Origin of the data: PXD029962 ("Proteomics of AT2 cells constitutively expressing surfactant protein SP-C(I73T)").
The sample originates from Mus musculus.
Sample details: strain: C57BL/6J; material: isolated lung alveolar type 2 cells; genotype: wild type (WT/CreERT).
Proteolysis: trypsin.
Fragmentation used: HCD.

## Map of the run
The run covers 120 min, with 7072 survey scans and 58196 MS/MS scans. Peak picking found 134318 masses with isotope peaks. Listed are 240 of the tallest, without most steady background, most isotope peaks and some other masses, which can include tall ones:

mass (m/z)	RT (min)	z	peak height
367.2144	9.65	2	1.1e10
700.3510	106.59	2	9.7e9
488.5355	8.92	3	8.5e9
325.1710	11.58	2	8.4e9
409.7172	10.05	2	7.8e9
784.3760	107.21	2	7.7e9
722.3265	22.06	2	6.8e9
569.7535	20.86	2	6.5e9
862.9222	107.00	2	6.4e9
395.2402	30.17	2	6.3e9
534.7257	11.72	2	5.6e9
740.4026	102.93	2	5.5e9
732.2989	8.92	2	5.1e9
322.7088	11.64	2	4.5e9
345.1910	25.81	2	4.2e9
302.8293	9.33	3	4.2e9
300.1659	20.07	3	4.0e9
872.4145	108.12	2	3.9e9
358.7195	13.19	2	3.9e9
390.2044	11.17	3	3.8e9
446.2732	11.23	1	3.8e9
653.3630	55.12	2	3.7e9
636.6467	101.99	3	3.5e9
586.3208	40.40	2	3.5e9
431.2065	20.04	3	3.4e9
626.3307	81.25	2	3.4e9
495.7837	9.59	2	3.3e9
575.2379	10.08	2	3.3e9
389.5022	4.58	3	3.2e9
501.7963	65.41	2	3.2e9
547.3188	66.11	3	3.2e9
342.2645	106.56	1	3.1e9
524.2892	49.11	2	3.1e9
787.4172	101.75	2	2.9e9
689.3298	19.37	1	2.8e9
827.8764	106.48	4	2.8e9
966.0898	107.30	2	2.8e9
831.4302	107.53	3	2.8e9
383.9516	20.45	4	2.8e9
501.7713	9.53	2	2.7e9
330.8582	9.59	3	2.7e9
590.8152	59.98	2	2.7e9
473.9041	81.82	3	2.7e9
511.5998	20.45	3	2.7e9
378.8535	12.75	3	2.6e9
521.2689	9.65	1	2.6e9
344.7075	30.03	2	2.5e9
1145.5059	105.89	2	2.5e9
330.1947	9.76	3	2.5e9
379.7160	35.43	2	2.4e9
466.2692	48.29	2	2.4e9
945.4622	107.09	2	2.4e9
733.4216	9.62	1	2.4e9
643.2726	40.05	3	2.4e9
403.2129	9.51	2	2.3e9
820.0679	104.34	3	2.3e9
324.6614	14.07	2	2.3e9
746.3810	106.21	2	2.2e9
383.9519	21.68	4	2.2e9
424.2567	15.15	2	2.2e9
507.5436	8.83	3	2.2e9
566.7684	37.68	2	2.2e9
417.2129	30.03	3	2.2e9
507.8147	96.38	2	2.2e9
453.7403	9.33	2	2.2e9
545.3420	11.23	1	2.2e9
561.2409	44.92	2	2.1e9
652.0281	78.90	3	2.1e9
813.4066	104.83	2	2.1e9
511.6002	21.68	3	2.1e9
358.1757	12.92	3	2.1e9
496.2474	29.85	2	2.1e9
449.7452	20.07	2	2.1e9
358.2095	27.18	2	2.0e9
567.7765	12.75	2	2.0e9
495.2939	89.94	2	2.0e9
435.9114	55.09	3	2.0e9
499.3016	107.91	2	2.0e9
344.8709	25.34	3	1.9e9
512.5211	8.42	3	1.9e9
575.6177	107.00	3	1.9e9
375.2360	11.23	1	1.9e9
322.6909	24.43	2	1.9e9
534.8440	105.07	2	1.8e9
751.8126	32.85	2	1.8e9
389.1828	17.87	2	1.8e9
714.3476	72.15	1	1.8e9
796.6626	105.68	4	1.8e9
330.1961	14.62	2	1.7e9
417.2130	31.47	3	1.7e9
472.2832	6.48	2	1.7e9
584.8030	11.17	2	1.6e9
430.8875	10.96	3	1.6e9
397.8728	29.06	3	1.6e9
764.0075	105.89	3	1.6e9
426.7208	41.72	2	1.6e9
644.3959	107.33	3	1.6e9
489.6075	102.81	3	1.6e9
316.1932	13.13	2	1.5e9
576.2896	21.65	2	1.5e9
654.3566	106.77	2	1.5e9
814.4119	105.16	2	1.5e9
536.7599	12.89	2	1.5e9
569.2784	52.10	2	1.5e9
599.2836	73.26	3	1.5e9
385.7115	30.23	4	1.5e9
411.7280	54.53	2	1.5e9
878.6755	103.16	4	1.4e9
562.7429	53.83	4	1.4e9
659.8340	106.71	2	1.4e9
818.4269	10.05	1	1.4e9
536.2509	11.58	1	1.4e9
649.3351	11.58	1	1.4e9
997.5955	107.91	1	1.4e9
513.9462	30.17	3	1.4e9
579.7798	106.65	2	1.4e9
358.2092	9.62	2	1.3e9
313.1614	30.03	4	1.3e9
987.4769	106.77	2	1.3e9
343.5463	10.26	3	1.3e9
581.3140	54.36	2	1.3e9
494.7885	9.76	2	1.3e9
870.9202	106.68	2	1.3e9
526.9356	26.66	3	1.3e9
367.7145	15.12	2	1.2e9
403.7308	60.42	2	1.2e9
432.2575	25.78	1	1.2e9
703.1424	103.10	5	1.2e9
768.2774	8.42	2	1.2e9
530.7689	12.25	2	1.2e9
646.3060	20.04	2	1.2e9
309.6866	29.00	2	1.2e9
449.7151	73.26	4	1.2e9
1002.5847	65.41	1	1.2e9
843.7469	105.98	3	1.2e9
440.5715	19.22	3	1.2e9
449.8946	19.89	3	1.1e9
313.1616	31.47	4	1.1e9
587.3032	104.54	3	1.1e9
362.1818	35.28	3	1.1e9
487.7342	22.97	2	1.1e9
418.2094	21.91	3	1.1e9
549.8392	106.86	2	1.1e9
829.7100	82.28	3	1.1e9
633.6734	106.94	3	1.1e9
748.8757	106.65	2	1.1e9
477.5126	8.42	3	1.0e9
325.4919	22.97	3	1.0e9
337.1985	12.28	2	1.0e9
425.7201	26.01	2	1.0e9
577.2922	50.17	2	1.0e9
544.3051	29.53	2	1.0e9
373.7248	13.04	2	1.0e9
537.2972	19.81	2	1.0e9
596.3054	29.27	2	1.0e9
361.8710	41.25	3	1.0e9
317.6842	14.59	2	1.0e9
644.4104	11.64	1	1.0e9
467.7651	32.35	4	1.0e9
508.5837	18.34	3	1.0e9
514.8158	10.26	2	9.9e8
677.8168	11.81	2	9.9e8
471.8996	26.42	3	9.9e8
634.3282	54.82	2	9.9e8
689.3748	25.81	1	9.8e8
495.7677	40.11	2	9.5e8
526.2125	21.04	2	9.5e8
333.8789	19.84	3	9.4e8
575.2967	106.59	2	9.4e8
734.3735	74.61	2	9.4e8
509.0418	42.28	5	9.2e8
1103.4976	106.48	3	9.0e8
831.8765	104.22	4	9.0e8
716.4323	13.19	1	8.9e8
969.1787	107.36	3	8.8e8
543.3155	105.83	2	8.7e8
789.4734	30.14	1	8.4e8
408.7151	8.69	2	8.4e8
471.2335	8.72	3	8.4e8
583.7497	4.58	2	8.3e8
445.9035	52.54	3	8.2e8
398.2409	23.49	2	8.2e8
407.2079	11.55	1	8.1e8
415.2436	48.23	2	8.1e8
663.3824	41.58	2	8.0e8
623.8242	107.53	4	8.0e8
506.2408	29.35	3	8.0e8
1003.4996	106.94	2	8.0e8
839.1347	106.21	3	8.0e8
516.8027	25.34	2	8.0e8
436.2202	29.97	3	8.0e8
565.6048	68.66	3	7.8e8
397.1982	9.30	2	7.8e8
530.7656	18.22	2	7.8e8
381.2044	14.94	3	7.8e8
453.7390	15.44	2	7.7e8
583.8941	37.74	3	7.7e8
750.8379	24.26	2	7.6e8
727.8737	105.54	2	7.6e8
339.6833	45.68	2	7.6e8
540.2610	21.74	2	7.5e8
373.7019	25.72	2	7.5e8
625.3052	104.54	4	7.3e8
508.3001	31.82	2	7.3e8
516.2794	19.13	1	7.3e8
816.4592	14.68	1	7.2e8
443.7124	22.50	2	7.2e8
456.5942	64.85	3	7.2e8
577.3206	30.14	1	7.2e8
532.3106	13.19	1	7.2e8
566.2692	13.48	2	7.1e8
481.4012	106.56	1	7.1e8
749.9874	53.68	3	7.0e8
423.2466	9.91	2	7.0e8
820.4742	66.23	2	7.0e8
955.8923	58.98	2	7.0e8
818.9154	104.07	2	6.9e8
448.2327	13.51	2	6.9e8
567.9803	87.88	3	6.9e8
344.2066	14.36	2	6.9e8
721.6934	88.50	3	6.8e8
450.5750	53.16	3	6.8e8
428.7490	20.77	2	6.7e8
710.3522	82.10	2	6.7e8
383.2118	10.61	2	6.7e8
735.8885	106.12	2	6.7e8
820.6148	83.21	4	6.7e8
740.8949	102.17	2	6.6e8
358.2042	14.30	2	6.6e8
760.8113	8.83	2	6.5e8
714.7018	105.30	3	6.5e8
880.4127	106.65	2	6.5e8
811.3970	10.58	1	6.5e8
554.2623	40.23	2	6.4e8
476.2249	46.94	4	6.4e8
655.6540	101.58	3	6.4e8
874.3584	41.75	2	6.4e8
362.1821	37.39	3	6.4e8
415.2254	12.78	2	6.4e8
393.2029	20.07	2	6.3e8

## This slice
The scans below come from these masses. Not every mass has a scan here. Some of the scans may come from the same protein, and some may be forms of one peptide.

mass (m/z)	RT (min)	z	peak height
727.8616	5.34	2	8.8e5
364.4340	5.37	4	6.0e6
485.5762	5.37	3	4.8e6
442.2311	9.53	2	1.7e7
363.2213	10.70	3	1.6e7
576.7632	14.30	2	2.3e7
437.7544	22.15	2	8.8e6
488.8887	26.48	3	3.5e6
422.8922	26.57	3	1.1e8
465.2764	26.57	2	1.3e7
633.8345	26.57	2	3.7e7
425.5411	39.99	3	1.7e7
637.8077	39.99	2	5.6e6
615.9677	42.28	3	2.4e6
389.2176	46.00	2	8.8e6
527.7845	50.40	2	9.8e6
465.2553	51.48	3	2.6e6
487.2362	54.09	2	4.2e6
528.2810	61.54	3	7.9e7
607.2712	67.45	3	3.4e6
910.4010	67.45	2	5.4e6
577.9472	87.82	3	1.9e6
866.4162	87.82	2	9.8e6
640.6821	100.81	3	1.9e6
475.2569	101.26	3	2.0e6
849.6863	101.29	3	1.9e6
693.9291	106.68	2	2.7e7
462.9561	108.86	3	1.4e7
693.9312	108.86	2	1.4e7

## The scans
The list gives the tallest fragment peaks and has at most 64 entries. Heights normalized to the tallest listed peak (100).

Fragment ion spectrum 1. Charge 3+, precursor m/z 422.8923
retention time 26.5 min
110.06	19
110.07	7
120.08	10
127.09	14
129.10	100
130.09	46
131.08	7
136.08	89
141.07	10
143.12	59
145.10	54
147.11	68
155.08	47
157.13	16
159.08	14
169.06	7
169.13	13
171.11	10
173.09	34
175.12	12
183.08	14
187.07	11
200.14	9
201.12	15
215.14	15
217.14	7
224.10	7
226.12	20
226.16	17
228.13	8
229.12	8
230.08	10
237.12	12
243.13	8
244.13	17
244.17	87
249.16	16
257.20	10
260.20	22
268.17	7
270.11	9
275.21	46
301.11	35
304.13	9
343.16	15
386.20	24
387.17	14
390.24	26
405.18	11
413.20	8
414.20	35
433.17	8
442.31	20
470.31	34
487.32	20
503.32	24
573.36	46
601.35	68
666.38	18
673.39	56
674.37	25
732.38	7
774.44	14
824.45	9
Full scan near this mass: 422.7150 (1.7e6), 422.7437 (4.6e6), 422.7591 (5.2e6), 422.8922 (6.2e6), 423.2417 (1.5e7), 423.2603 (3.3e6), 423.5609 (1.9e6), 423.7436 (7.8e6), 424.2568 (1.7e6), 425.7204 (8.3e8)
Interpreted peaks: y1-H2O at 129.10, y1-NH3 at 130.09, Y immonium at 136.08, y1 at 147.11, a2 at 173.09, b2-H2O at 183.08, y2-H2O at 257.20, y2 at 275.21, y3 at 390.24, y4 at 503.32, y5 at 666.38, y7 at 824.45
Matches:
1. EAIEGTYIDKK (confidence 99%)

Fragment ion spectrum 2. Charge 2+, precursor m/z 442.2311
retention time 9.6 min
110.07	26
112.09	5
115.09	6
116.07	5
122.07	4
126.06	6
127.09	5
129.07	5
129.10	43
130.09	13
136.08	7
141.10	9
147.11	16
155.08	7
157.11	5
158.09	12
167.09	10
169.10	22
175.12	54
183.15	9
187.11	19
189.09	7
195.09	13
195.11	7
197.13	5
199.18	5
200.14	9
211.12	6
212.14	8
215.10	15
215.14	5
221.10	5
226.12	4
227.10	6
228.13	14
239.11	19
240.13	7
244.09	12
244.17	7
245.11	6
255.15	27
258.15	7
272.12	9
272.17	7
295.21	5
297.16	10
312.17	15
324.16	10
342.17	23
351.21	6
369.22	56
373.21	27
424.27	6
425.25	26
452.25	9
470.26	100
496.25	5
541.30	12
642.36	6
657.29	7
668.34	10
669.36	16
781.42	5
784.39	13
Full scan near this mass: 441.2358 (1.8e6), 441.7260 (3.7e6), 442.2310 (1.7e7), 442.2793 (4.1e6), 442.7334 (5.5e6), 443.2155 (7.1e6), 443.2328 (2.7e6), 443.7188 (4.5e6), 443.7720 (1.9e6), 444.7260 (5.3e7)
Interpreted peaks: y1-H2O at 129.10, y1-NH3 at 130.09, y1 at 147.11, a2 at 187.11, b2 at 215.10, int. AAP at 240.13, int. DGA at 244.09, y2-H2O at 258.15, b3 at 272.12, int. GAAP at 297.16, int. PPE at 324.16, y3 at 373.21, y4-H2O at 452.25, y4 at 470.26, y5 at 541.30, y7 at 669.36, y8 at 784.39
Matches:
1. VDGAAPPEK (confidence 99%)

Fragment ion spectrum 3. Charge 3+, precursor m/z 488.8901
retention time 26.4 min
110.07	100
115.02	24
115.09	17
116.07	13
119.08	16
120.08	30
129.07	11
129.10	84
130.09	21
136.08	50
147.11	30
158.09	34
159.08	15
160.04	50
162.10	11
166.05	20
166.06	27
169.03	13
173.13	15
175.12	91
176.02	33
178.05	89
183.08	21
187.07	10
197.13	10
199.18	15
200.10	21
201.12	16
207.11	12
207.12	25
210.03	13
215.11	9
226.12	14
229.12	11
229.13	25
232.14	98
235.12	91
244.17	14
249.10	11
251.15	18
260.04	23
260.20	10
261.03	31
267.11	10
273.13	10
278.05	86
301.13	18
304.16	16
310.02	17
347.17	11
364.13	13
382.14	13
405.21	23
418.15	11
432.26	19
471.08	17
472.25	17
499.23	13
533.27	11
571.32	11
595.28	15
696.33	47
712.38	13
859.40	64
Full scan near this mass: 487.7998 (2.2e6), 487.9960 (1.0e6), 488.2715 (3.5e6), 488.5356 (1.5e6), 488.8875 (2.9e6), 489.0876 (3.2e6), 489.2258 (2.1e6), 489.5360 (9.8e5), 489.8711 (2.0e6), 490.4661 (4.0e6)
Interpreted peaks: H immonium at 110.07, F immonium at 120.08, Y immonium at 136.08, y1-NH3 at 158.09, y1 at 175.12, b2-NH3 at 183.08, b2 at 200.10, y2-NH3 at 215.11, a3 at 229.13, y2 at 232.14, y3 at 347.17, int. PHYT at 499.23, y5 at 595.28, y6 at 696.33, y7 at 859.40
Matches:
1. AQGDPHYTTFDGR (confidence 99%)

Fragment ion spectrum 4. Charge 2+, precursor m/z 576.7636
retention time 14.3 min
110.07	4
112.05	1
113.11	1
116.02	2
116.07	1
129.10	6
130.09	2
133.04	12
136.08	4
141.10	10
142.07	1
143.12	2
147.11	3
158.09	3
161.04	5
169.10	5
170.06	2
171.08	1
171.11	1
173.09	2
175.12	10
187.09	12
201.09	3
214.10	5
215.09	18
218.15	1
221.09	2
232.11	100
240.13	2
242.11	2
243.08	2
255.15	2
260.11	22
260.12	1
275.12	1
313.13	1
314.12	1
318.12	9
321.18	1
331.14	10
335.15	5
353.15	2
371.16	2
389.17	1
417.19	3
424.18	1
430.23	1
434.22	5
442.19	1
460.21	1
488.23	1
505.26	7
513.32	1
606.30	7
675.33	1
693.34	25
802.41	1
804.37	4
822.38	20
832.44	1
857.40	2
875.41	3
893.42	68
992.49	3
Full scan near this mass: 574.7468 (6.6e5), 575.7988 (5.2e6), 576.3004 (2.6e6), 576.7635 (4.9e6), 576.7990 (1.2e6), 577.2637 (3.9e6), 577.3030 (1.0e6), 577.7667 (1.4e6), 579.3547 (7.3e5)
Interpreted peaks: a1 at 133.04, int. VA-CO at 143.12, y1-NH3 at 158.09, int. VA at 171.11, int. TA at 173.09, y1 at 175.12, int. AE at 201.09, a2 at 232.11, int. STA-H2O at 242.11, b2 at 260.11, int. STA at 260.12, b3-H2O at 313.13, y2-NH3 at 318.12, b3 at 331.14, y2 at 335.15, int. AEST at 389.17, y3-NH3 at 417.19, y3 at 434.22, y4-NH3 at 488.23, y4 at 505.26, y5 at 606.30, y6-H2O at 675.33, y6 at 693.34, y7-H2O at 804.37, y7 at 822.38, y8-H2O at 875.41, y8 at 893.42, y9 at 992.49
Matches:
1. C(+57.02)VAESTAVC(+57.02)R (confidence 99%)

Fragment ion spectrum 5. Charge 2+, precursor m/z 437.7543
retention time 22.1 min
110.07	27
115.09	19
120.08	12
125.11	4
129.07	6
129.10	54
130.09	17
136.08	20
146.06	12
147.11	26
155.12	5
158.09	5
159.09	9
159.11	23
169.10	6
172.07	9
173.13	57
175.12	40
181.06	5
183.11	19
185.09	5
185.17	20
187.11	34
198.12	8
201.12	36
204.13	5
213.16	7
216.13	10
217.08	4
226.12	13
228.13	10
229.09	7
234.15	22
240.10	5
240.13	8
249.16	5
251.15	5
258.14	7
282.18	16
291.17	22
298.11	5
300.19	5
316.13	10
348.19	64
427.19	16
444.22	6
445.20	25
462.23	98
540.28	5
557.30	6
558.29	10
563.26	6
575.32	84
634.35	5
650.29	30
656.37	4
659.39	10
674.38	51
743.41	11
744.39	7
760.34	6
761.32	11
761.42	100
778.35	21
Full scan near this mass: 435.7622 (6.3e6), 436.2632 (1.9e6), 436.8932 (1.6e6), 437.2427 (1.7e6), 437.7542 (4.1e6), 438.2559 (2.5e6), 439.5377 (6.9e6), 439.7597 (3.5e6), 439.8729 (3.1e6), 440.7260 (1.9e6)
Interpreted peaks: y1-H2O at 129.10, y1-NH3 at 130.09, y1 at 147.11, int. SV-CO at 159.11, int. SV-H2O at 169.10, int. NG at 172.07, a2 at 173.13, b2-H2O at 183.11, int. VI-CO at 185.17, int. SV at 187.11, b2 at 201.12, int. VI at 213.16, y2-H2O at 216.13, int. IN at 228.13, int. NGG at 229.09, y2 at 234.15, b3-H2O at 282.18, y3 at 291.17, b3 at 300.19, int. NGGS at 316.13, y4 at 348.19, y5-H2O at 444.22, y5-NH3 at 445.20, y5 at 462.23, y6-H2O at 557.30, y6-NH3 at 558.29, y6 at 575.32, y7-H2O at 656.37, y7 at 674.38, y8-H2O at 743.41, y8-NH3 at 744.39, y8 at 761.42
Matches:
1. ISVINGGSK (confidence 99%)

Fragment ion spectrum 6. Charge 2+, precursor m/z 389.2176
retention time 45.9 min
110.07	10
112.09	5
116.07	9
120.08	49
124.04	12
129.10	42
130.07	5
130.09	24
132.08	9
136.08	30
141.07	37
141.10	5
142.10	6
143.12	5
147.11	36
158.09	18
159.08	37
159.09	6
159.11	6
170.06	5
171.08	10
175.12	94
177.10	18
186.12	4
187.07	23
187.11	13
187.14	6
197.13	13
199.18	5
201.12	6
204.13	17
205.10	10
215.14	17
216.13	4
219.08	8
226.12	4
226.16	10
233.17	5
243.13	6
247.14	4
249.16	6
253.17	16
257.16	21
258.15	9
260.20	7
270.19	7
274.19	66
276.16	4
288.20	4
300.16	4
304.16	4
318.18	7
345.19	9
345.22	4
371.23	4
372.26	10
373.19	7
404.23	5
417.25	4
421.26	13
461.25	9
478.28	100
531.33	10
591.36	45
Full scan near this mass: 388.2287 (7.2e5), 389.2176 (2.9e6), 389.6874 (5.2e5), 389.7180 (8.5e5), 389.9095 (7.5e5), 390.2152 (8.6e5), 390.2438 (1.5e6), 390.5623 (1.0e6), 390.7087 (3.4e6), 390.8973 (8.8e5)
Interpreted peaks: R-NH3 immonium at 112.09, F immonium at 120.08, y1-NH3 at 158.09, a2 at 159.08, y1 at 175.12, int. GF-CO at 177.10, b2 at 187.07, int. GF at 205.10, int. EI-CO at 215.14, int. EI at 243.13, int. FV at 247.14, y2-NH3 at 257.16, y2 at 274.19, b3 at 300.16, int. GFV at 304.16, int. IGF at 318.18, y3-NH3 at 404.23, y3 at 421.26, y4-NH3 at 461.25, y4 at 478.28, y5 at 591.36
Matches:
1. GEIGFVR (confidence 95%)

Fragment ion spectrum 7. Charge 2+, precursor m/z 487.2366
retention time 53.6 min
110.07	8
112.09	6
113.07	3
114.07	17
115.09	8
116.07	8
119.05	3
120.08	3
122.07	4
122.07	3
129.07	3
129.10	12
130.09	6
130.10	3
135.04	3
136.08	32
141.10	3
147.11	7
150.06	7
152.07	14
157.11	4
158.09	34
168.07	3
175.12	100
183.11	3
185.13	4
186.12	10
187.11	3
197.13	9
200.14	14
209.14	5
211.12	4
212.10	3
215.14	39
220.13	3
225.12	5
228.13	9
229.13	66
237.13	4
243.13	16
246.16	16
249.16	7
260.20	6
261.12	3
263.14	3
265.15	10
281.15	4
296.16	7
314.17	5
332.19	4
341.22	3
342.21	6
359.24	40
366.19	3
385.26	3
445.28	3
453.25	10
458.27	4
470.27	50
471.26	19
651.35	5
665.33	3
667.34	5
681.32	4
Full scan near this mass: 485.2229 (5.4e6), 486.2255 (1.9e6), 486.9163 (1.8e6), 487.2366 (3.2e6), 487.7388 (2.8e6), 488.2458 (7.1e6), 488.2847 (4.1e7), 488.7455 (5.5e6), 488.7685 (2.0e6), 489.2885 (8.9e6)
Interpreted peaks: no ion series assigned
Matches: unassigned

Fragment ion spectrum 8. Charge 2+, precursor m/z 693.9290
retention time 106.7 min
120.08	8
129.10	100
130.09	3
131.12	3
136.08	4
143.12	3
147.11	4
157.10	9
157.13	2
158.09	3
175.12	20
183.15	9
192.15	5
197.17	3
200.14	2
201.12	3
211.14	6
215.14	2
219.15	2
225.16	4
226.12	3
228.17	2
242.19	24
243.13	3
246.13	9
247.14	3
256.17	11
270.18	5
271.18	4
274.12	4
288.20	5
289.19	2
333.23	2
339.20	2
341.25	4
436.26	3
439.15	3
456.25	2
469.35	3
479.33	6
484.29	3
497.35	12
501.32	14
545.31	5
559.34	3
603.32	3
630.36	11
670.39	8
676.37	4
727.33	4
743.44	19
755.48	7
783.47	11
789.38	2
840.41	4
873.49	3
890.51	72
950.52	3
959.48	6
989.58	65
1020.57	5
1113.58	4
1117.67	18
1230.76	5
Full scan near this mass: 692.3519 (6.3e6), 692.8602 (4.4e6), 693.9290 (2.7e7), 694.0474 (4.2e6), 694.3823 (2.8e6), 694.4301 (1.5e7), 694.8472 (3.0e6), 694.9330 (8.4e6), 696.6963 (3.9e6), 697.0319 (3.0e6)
Interpreted peaks: F immonium at 120.08, a2 at 129.10, b2 at 157.10, y1-NH3 at 158.09, y1 at 175.12, int. LE-CO at 215.14, int. VF-CO at 219.15, int. KV at 228.17, a3 at 242.19, int. LE at 243.13, int. VF at 247.14, b3 at 270.18, y2-NH3 at 271.18, y2 at 288.20, int. VLK at 341.25, int. LENV at 456.25, a5 at 469.35, b5-H2O at 479.33, y4-NH3 at 484.29, b5 at 497.35, y4 at 501.32, y9++ at 559.34, y5 at 630.36, y6 at 743.44, y7-NH3 at 873.49, y7 at 890.51, y8 at 989.58, y9 at 1117.67, y10 at 1230.76
Matches:
1. GVLKVFLENVIR (confidence 99%)

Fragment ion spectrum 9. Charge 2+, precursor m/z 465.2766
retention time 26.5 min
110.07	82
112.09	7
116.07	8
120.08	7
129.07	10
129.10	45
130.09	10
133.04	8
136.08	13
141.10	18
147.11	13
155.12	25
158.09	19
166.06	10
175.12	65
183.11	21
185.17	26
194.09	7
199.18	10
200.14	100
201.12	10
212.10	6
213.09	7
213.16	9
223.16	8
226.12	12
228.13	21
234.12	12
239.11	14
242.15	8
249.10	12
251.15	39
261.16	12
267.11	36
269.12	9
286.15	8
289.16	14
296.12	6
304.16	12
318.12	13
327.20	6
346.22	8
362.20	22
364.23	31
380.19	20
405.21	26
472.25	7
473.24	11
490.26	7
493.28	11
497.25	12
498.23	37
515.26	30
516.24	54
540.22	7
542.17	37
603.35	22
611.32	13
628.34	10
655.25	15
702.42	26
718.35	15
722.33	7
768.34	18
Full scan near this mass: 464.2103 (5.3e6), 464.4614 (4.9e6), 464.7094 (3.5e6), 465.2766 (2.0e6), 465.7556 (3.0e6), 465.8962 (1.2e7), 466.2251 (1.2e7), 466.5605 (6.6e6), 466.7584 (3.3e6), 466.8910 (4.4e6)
Interpreted peaks: y1-H2O at 129.10, y1-NH3 at 130.09, y1 at 147.11, a2 at 200.14, b2 at 228.13, y2 at 261.16, b3 at 327.20, y3 at 362.20, y4-H2O at 472.25, y4-NH3 at 473.24, y4 at 490.26, y5 at 603.35, y6 at 702.42
Matches:
1. NIVLQTNK (confidence 99%)

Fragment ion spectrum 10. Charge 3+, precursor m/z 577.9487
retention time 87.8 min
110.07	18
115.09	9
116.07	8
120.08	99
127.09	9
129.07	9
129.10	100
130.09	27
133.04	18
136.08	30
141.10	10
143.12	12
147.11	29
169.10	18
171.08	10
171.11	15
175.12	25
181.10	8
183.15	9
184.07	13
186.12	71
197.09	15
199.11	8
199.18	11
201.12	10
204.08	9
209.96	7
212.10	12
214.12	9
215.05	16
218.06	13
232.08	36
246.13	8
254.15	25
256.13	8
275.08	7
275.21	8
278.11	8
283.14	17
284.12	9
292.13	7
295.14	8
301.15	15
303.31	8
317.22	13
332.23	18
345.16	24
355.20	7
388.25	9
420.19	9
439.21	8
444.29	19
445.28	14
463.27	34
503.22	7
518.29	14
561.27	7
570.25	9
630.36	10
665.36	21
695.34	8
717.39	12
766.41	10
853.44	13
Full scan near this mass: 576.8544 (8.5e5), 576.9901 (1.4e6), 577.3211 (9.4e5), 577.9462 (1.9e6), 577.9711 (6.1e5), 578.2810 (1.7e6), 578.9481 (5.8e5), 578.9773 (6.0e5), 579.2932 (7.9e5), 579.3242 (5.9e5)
Interpreted peaks: F immonium at 120.08, y1-H2O at 129.10, y1-NH3 at 130.09, C(cam) immonium at 133.04, Y immonium at 136.08, y1 at 147.11, a2 at 204.08, b2 at 232.08, int. GC(+57.02)G at 275.08, int. GYG at 278.11, int. GFS at 292.13, y3 at 317.22, b3 at 345.16, y4 at 388.25, y5 at 445.28, y7 at 665.36, y8 at 766.41, y9 at 853.44
Matches:
1. AC(+57.02)LIGC(+57.02)GFSTGYGAAVK (confidence 99%)

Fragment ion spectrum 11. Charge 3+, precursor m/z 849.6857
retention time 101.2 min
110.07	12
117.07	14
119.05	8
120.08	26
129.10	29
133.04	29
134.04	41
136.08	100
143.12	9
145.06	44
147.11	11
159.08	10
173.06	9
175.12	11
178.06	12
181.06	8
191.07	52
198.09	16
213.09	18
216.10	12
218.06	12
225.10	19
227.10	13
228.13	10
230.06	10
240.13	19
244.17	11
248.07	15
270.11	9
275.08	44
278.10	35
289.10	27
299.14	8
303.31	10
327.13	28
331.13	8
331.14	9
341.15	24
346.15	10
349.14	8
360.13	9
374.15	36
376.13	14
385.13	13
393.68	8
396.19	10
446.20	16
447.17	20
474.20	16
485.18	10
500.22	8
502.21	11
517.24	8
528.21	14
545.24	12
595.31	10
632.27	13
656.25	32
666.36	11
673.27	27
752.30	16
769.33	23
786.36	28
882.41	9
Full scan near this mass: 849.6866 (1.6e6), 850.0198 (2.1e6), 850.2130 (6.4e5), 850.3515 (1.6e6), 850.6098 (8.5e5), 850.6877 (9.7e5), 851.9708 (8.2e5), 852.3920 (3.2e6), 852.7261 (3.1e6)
Interpreted peaks: int. SG-CO at 117.07, F immonium at 120.08, a1 at 133.04, y1 at 134.04, Y immonium at 136.08, int. SG at 145.06, int. AS at 159.08, y2-H2O at 173.06, y2 at 191.07, int. ASG-H2O at 198.09, int. PD at 213.09, int. ASG at 216.10, int. GC(+57.02) at 218.06, int. VQ at 228.13, int. SC(+57.02)-H2O at 230.06, int. SC(+57.02) at 248.07, b2 at 275.08, y3 at 278.10, int. C(+57.02)Q at 289.10, int. PDN at 327.13, y4-H2O at 331.13, int. LGC(+57.02) at 331.14, a3 at 346.15, y4 at 349.14, int. C(+57.02)QA at 360.13, b3 at 374.15, int. SC(+57.02)Q at 376.13, int. ASC(+57.02)Q at 447.17, int. PDNF at 474.20, b4-NH3 at 485.18, b4 at 502.21, int. PDNFA at 545.24, int. PDNFAS at 632.27, b6-NH3 at 656.25, b6 at 673.27, b7-NH3 at 769.33, b7 at 786.36, b8-NH3 at 882.41
Matches:
1. C(+57.02)NVQNGLLGC(+57.02)YPDNFASC(+57.02)QASGD (confidence 90%)

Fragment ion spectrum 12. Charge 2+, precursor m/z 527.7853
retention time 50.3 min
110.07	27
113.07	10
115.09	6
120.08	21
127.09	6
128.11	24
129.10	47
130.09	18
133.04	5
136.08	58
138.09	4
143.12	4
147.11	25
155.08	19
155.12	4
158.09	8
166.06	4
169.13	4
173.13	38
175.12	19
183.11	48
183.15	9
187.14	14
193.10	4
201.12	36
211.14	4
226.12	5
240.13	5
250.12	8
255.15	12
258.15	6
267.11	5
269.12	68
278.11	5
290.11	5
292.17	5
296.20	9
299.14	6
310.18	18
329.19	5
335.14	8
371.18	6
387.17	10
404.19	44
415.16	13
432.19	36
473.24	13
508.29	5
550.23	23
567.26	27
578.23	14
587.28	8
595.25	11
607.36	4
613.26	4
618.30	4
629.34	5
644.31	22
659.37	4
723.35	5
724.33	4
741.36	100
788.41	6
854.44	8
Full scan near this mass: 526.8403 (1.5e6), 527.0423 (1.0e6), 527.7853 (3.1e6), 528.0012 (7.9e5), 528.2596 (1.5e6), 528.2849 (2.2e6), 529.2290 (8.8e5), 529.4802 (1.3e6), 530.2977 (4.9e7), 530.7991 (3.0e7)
Interpreted peaks: int. PG-CO at 127.09, y1-H2O at 129.10, y1-NH3 at 130.09, Y immonium at 136.08, y1 at 147.11, int. PG at 155.08, a2 at 173.13, b2-H2O at 183.11, int. IP-CO at 183.15, b2 at 201.12, int. IP at 211.14, int. NY-CO at 250.12, int. PGN at 269.12, int. NY at 278.11, y2-H2O at 292.17, b3-H2O at 296.20, y2 at 310.18, int. GNY at 335.14, y6++ at 371.18, int. PGNY at 432.19, y3 at 473.24, y4 at 587.28, int. PGNYY at 595.25, y5 at 644.31, y6-NH3 at 724.33, y6 at 741.36, y7 at 854.44
Matches:
1. VTIPGNYYK (confidence 99%)

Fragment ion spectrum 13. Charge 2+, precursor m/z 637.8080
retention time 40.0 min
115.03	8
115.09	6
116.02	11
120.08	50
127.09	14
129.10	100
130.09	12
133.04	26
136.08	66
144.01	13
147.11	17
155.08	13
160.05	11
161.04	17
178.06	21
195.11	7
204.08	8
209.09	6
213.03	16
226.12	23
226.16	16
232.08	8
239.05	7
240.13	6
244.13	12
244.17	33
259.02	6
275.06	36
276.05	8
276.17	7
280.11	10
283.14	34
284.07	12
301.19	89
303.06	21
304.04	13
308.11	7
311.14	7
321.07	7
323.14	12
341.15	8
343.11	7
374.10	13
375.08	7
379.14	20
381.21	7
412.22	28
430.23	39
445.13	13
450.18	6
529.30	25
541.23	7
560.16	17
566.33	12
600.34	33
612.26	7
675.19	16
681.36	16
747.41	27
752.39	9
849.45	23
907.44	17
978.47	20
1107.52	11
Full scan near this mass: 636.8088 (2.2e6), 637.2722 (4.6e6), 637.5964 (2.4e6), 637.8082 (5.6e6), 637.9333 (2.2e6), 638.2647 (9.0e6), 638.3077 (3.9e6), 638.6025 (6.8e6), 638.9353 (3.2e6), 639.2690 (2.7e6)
Interpreted peaks: F immonium at 120.08, y1-H2O at 129.10, y1-NH3 at 130.09, Y immonium at 136.08, y1 at 147.11, a2 at 283.14, b2 at 311.14, int. PAN(+0.98)G at 341.15, y3 at 381.21, y5 at 566.33, y6 at 681.36, y7 at 752.39, y8 at 849.45
Matches:
1. YFDPAN(+0.98)GKFSK (confidence 95%)

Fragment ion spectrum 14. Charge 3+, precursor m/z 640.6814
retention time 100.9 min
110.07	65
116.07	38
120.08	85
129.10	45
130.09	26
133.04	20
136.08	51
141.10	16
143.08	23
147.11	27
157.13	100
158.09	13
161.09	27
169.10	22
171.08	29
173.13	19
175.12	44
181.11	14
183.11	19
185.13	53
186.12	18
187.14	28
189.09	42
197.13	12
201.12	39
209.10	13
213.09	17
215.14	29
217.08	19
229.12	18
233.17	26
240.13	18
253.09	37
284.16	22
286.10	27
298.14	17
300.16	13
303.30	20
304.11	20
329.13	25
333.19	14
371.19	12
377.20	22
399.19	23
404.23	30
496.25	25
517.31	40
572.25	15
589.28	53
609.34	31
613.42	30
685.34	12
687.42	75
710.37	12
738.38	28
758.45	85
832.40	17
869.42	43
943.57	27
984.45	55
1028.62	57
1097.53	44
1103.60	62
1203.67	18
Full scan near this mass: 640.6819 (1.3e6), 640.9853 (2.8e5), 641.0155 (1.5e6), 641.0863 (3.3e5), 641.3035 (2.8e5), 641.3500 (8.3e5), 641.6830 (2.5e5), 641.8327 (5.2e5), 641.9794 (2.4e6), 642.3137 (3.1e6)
Interpreted peaks: C(cam) immonium at 133.04, y1-NH3 at 158.09, a2 at 161.09, b2-H2O at 171.08, y1 at 175.12, b2 at 189.09, b3-H2O at 284.16, int. TDS-H2O at 286.10, int. TDS at 304.11, y3 at 333.19, y4 at 404.23, y5 at 517.31, y7 at 687.42, y8 at 758.45, y9 at 943.57, y10 at 1103.60
Matches:
1. STLTDSLVC(+57.02)K(+57.02)AGIIASAR (confidence 90%)

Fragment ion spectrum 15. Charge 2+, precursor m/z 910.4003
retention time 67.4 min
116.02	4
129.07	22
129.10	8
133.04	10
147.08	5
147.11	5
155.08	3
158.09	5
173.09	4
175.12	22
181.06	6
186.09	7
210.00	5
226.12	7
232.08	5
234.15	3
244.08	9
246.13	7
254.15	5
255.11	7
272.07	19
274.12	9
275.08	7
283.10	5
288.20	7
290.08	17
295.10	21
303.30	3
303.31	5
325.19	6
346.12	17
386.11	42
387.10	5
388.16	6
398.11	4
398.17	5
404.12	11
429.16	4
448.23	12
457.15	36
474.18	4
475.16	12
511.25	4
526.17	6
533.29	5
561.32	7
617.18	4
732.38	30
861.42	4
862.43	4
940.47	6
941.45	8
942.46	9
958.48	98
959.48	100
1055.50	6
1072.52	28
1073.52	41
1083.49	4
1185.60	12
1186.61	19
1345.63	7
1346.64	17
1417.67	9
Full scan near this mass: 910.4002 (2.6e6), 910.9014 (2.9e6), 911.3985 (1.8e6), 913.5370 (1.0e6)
Interpreted peaks: C(cam) immonium at 133.04, y1-NH3 at 158.09, y1 at 175.12, int. NA at 186.09, int. AC(+57.02) at 232.08, int. C(+57.02)L-CO at 246.13, b2-H2O at 272.07, int. C(+57.02)L at 274.12, int. C(+57.02)N at 275.08, y2 at 288.20, b2 at 290.08, int. LNP at 325.19, int. C(+57.02)NA at 346.12, b3-H2O at 386.11, b3-NH3 at 387.10, int. C(+57.02)LN at 388.16, int. NPEG at 398.17, b3 at 404.12, y3 at 448.23, b4-H2O at 457.15, b4 at 475.16, int. PEGNL at 511.25, y4 at 561.32, b5-H2O at 617.18, y6 at 732.38, y7 at 861.42, y7 M+1 at 862.43, y8-H2O at 940.47, y8-NH3 at 941.45, y8-NH3 M+1 at 942.46, y8 at 958.48, y8 M+1 at 959.48, y9-NH3 at 1055.50, y9 at 1072.52, y10 at 1185.60, y11 at 1345.63
Matches:
1. EC(+57.02)NAC(+57.02)LNPEGNLC(+57.02)IR (confidence 99%)

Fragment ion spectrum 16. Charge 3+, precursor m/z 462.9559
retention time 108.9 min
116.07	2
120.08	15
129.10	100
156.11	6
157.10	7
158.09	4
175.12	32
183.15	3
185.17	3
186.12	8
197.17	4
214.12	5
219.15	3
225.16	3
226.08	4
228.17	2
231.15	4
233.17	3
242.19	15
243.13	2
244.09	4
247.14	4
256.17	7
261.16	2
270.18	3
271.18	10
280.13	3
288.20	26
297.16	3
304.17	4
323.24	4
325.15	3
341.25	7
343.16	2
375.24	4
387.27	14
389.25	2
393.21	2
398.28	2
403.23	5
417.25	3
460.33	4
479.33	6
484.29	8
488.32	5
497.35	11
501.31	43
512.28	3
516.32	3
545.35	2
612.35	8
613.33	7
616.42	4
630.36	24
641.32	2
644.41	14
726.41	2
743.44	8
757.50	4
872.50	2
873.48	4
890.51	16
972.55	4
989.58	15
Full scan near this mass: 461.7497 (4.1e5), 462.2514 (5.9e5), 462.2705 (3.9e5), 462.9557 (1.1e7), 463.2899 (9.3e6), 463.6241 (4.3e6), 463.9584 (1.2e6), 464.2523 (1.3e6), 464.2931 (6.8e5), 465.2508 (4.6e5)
The same neutral mass as scan 8, at another charge, but 2 min later. The peaks in common include that scan's b5, y1, y2, y4, y5, y6, y7 and y8.
Interpreted peaks: F immonium at 120.08, a2 at 129.10, b2 at 157.10, y1-NH3 at 158.09, y1 at 175.12, int. NV-CO at 186.12, int. NV at 214.12, int. VF-CO at 219.15, int. EN-H2O at 226.08, int. KV at 228.17, int. FL-CO at 233.17, a3 at 242.19, int. LE at 243.13, int. EN at 244.09, int. VF at 247.14, int. FL at 261.16, b3 at 270.18, y2-NH3 at 271.18, y2 at 288.20, int. ENV-H2O at 325.15, int. VLK at 341.25, int. ENV at 343.16, int. KVF at 375.24, y3 at 387.27, b4 at 398.28, b5-H2O at 479.33, y4-NH3 at 484.29, int. LKVF at 488.32, b5 at 497.35, y4 at 501.31, y5-H2O at 612.35, y5-NH3 at 613.33, a6 at 616.42, y5 at 630.36, b6 at 644.41, y6-NH3 at 726.41, y6 at 743.44, b7 at 757.50, y7-H2O at 872.50, y7-NH3 at 873.48, y7 at 890.51, y8-NH3 at 972.55, y8 at 989.58
Matches:
1. GVLKVFLENVIR (confidence 99%)

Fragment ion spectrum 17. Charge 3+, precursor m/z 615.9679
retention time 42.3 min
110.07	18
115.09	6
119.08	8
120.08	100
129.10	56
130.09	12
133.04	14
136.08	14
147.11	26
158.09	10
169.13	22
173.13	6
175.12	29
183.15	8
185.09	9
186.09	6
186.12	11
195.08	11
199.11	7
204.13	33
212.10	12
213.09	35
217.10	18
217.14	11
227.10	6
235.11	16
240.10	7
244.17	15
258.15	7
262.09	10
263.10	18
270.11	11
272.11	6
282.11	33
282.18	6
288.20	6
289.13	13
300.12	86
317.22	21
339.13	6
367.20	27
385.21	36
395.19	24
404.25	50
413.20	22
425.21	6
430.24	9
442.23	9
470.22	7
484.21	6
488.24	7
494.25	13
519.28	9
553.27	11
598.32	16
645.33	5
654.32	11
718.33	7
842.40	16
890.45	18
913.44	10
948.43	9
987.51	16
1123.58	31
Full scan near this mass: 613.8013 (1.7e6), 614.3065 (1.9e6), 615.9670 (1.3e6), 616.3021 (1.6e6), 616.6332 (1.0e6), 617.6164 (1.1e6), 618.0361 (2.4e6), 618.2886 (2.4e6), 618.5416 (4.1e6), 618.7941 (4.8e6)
Interpreted peaks: F immonium at 120.08, C(cam) immonium at 133.04, Y immonium at 136.08, y1-NH3 at 158.09, y1 at 175.12, a2 at 235.11, b2 at 263.10, int. PLA at 282.18, y3 at 425.21, y4 at 553.27, y5 at 654.32, y7 at 842.40, y8 at 913.44, y10 at 1123.58
Matches:
1. FDATC(+57.02)KPLASTTQYSR (confidence 99%)

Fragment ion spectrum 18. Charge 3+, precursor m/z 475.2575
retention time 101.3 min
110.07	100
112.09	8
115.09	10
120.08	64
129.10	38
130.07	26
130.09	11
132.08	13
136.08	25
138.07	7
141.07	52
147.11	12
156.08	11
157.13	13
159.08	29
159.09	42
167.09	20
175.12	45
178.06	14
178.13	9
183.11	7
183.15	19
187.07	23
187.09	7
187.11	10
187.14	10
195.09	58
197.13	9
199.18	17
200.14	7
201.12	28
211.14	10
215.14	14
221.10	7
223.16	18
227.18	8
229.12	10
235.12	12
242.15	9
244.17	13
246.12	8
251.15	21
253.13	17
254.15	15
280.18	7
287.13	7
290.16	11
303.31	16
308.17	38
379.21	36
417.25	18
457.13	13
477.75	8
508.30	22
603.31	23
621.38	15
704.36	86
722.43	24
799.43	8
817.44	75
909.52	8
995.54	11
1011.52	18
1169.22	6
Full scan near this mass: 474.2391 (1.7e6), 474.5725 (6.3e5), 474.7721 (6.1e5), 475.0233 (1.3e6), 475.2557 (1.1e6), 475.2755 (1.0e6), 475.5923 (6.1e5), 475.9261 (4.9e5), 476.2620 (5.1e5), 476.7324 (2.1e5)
Interpreted peaks: H immonium at 110.07, R-NH3 immonium at 112.09, a2 at 159.08, y1 at 175.12, b2 at 187.07, y2-NH3 at 287.13, int. LGH at 308.17, y3 at 417.25, y8++ at 477.75, y5 at 603.31, y6 at 704.36, y7-H2O at 799.43, y7 at 817.44, y9 at 1011.52
Matches:
1. ADLLGHLTGELER (confidence 99%)

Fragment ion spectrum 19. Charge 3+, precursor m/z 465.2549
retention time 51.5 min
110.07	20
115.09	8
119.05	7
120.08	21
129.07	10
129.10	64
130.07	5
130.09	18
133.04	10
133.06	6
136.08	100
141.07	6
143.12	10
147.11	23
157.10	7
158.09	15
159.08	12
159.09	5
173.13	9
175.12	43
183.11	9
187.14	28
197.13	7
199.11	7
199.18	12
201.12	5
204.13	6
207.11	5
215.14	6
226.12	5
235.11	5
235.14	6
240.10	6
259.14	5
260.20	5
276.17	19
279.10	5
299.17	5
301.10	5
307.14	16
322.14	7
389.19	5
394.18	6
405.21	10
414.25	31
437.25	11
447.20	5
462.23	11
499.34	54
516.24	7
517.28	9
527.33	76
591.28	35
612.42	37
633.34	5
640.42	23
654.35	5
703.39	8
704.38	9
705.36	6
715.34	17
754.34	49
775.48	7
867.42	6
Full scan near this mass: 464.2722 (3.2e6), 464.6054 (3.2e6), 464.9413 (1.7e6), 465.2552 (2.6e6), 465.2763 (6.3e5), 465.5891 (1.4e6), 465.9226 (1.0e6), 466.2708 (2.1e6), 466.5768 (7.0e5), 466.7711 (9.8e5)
Interpreted peaks: Y immonium at 136.08, y1-NH3 at 158.09, int. IS-CO at 173.13, y1 at 175.12, int. IS-H2O at 183.11, int. IS at 201.12, y2-NH3 at 259.14, y2 at 276.17, y3 at 405.21, b4 at 414.25, a5 at 499.34, b5 at 527.33, y4 at 591.28, a6 at 612.42, b6 at 640.42, y5 at 754.34, y6 at 867.42
Matches:
1. RISGLIYE(+57.02)ETR (confidence 40%)
2. RISGLIYEE(+57.02)TR (confidence 35%)
3. something unlisted (confidence 25%)
The fragments leave the site open.

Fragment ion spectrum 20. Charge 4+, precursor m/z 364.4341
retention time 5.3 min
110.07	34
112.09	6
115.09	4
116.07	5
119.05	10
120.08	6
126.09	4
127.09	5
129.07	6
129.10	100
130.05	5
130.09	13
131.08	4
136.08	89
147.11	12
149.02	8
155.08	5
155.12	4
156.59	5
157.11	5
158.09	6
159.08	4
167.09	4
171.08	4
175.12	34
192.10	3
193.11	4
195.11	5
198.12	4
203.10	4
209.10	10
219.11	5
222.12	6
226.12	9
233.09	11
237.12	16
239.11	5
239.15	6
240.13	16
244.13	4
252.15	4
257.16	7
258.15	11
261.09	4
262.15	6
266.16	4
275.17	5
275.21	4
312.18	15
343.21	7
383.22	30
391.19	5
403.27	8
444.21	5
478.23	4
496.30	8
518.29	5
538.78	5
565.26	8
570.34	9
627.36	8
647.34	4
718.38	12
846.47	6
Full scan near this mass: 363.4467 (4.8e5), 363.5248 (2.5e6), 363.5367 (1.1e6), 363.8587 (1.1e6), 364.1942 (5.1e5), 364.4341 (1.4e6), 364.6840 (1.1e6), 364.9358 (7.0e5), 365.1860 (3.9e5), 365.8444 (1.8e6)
Interpreted peaks: y1-H2O at 129.10, y1-NH3 at 130.09, Y immonium at 136.08, y1 at 147.11, a2 at 237.12, y2-H2O at 257.16, y2-NH3 at 258.15, y2 at 275.17, y3 at 403.27, int. KAED at 444.21, y4 at 518.29, y9++ at 538.78, y5 at 647.34, y6 at 718.38, y7 at 846.47
Matches:
1. TYNTEKAEDKQK (confidence 99%)

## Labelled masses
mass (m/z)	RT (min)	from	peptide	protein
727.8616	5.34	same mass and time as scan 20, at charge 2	TYNTEKAEDKQK	Tm9sf2
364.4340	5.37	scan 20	TYNTEKAEDKQK	Tm9sf2
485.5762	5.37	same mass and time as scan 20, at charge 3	TYNTEKAEDKQK	Tm9sf2
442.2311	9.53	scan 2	VDGAAPPEK	Adh7
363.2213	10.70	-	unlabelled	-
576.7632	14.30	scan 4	C(+57.02)VAESTAVC(+57.02)R	Fcgbp
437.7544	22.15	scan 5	ISVINGGSK	Fcgbp
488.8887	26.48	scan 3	AQGDPHYTTFDGR	Fcgbp
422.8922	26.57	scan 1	EAIEGTYIDKK	Rps11
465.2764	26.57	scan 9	NIVLQTNK	Fcgbp
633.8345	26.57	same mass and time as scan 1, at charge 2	EAIEGTYIDKK	Rps11
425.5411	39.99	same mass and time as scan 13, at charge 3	YFDPAN(+0.98)GKFSK	Eef2
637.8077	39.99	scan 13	YFDPAN(+0.98)GKFSK	Eef2
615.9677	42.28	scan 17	FDATC(+57.02)KPLASTTQYSR	Myof
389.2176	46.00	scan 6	GEIGFVR	Fcgbp
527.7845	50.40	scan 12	VTIPGNYYK	Fcgbp
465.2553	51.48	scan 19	RISGLIYE(+57.02)ETR (only a guess)	H4c1, if the peptide is right
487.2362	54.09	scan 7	unlabelled	-
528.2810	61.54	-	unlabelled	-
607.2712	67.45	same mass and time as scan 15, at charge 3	EC(+57.02)NAC(+57.02)LNPEGNLC(+57.02)IR	Adh7
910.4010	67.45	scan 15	EC(+57.02)NAC(+57.02)LNPEGNLC(+57.02)IR	Adh7
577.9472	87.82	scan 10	AC(+57.02)LIGC(+57.02)GFSTGYGAAVK	Adh7
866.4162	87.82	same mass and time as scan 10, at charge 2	AC(+57.02)LIGC(+57.02)GFSTGYGAAVK	Adh7
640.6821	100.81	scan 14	STLTDSLVC(+57.02)K(+57.02)AGIIASAR	Eef2
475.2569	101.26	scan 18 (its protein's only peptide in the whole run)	ADLLGHLTGELER	Cep164 (rests on one peptide)
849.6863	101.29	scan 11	C(+57.02)NVQNGLLGC(+57.02)YPDNFASC(+57.02)QASGD	Fcgbp
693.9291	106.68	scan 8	GVLKVFLENVIR	H4c1
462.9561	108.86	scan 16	GVLKVFLENVIR	H4c1
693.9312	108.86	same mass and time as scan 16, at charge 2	GVLKVFLENVIR	H4c1

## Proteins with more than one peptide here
- Scans 2, 10 and 15: 3 peptides of All-trans-retinol dehydrogenase [NAD(+)] ADH7 (Adh7, Q64437). These scans cover residues 100-114 and 160-185 of its 374 residues.
- Scans 3, 4, 5, 6, 9, 11 and 12: 7 peptides of Mucin-2 (Fcgbp, E9Q9C6). These scans cover residues 48-70, 129-135, 431-453, 960-968, 1352-1360 and 2129-2136 of its 2583 residues.
- Scans 13 and 14: 2 peptides of Elongation factor 2 (Eef2, P58252). These scans cover residues 33-50 and 265-275 of its 858 residues.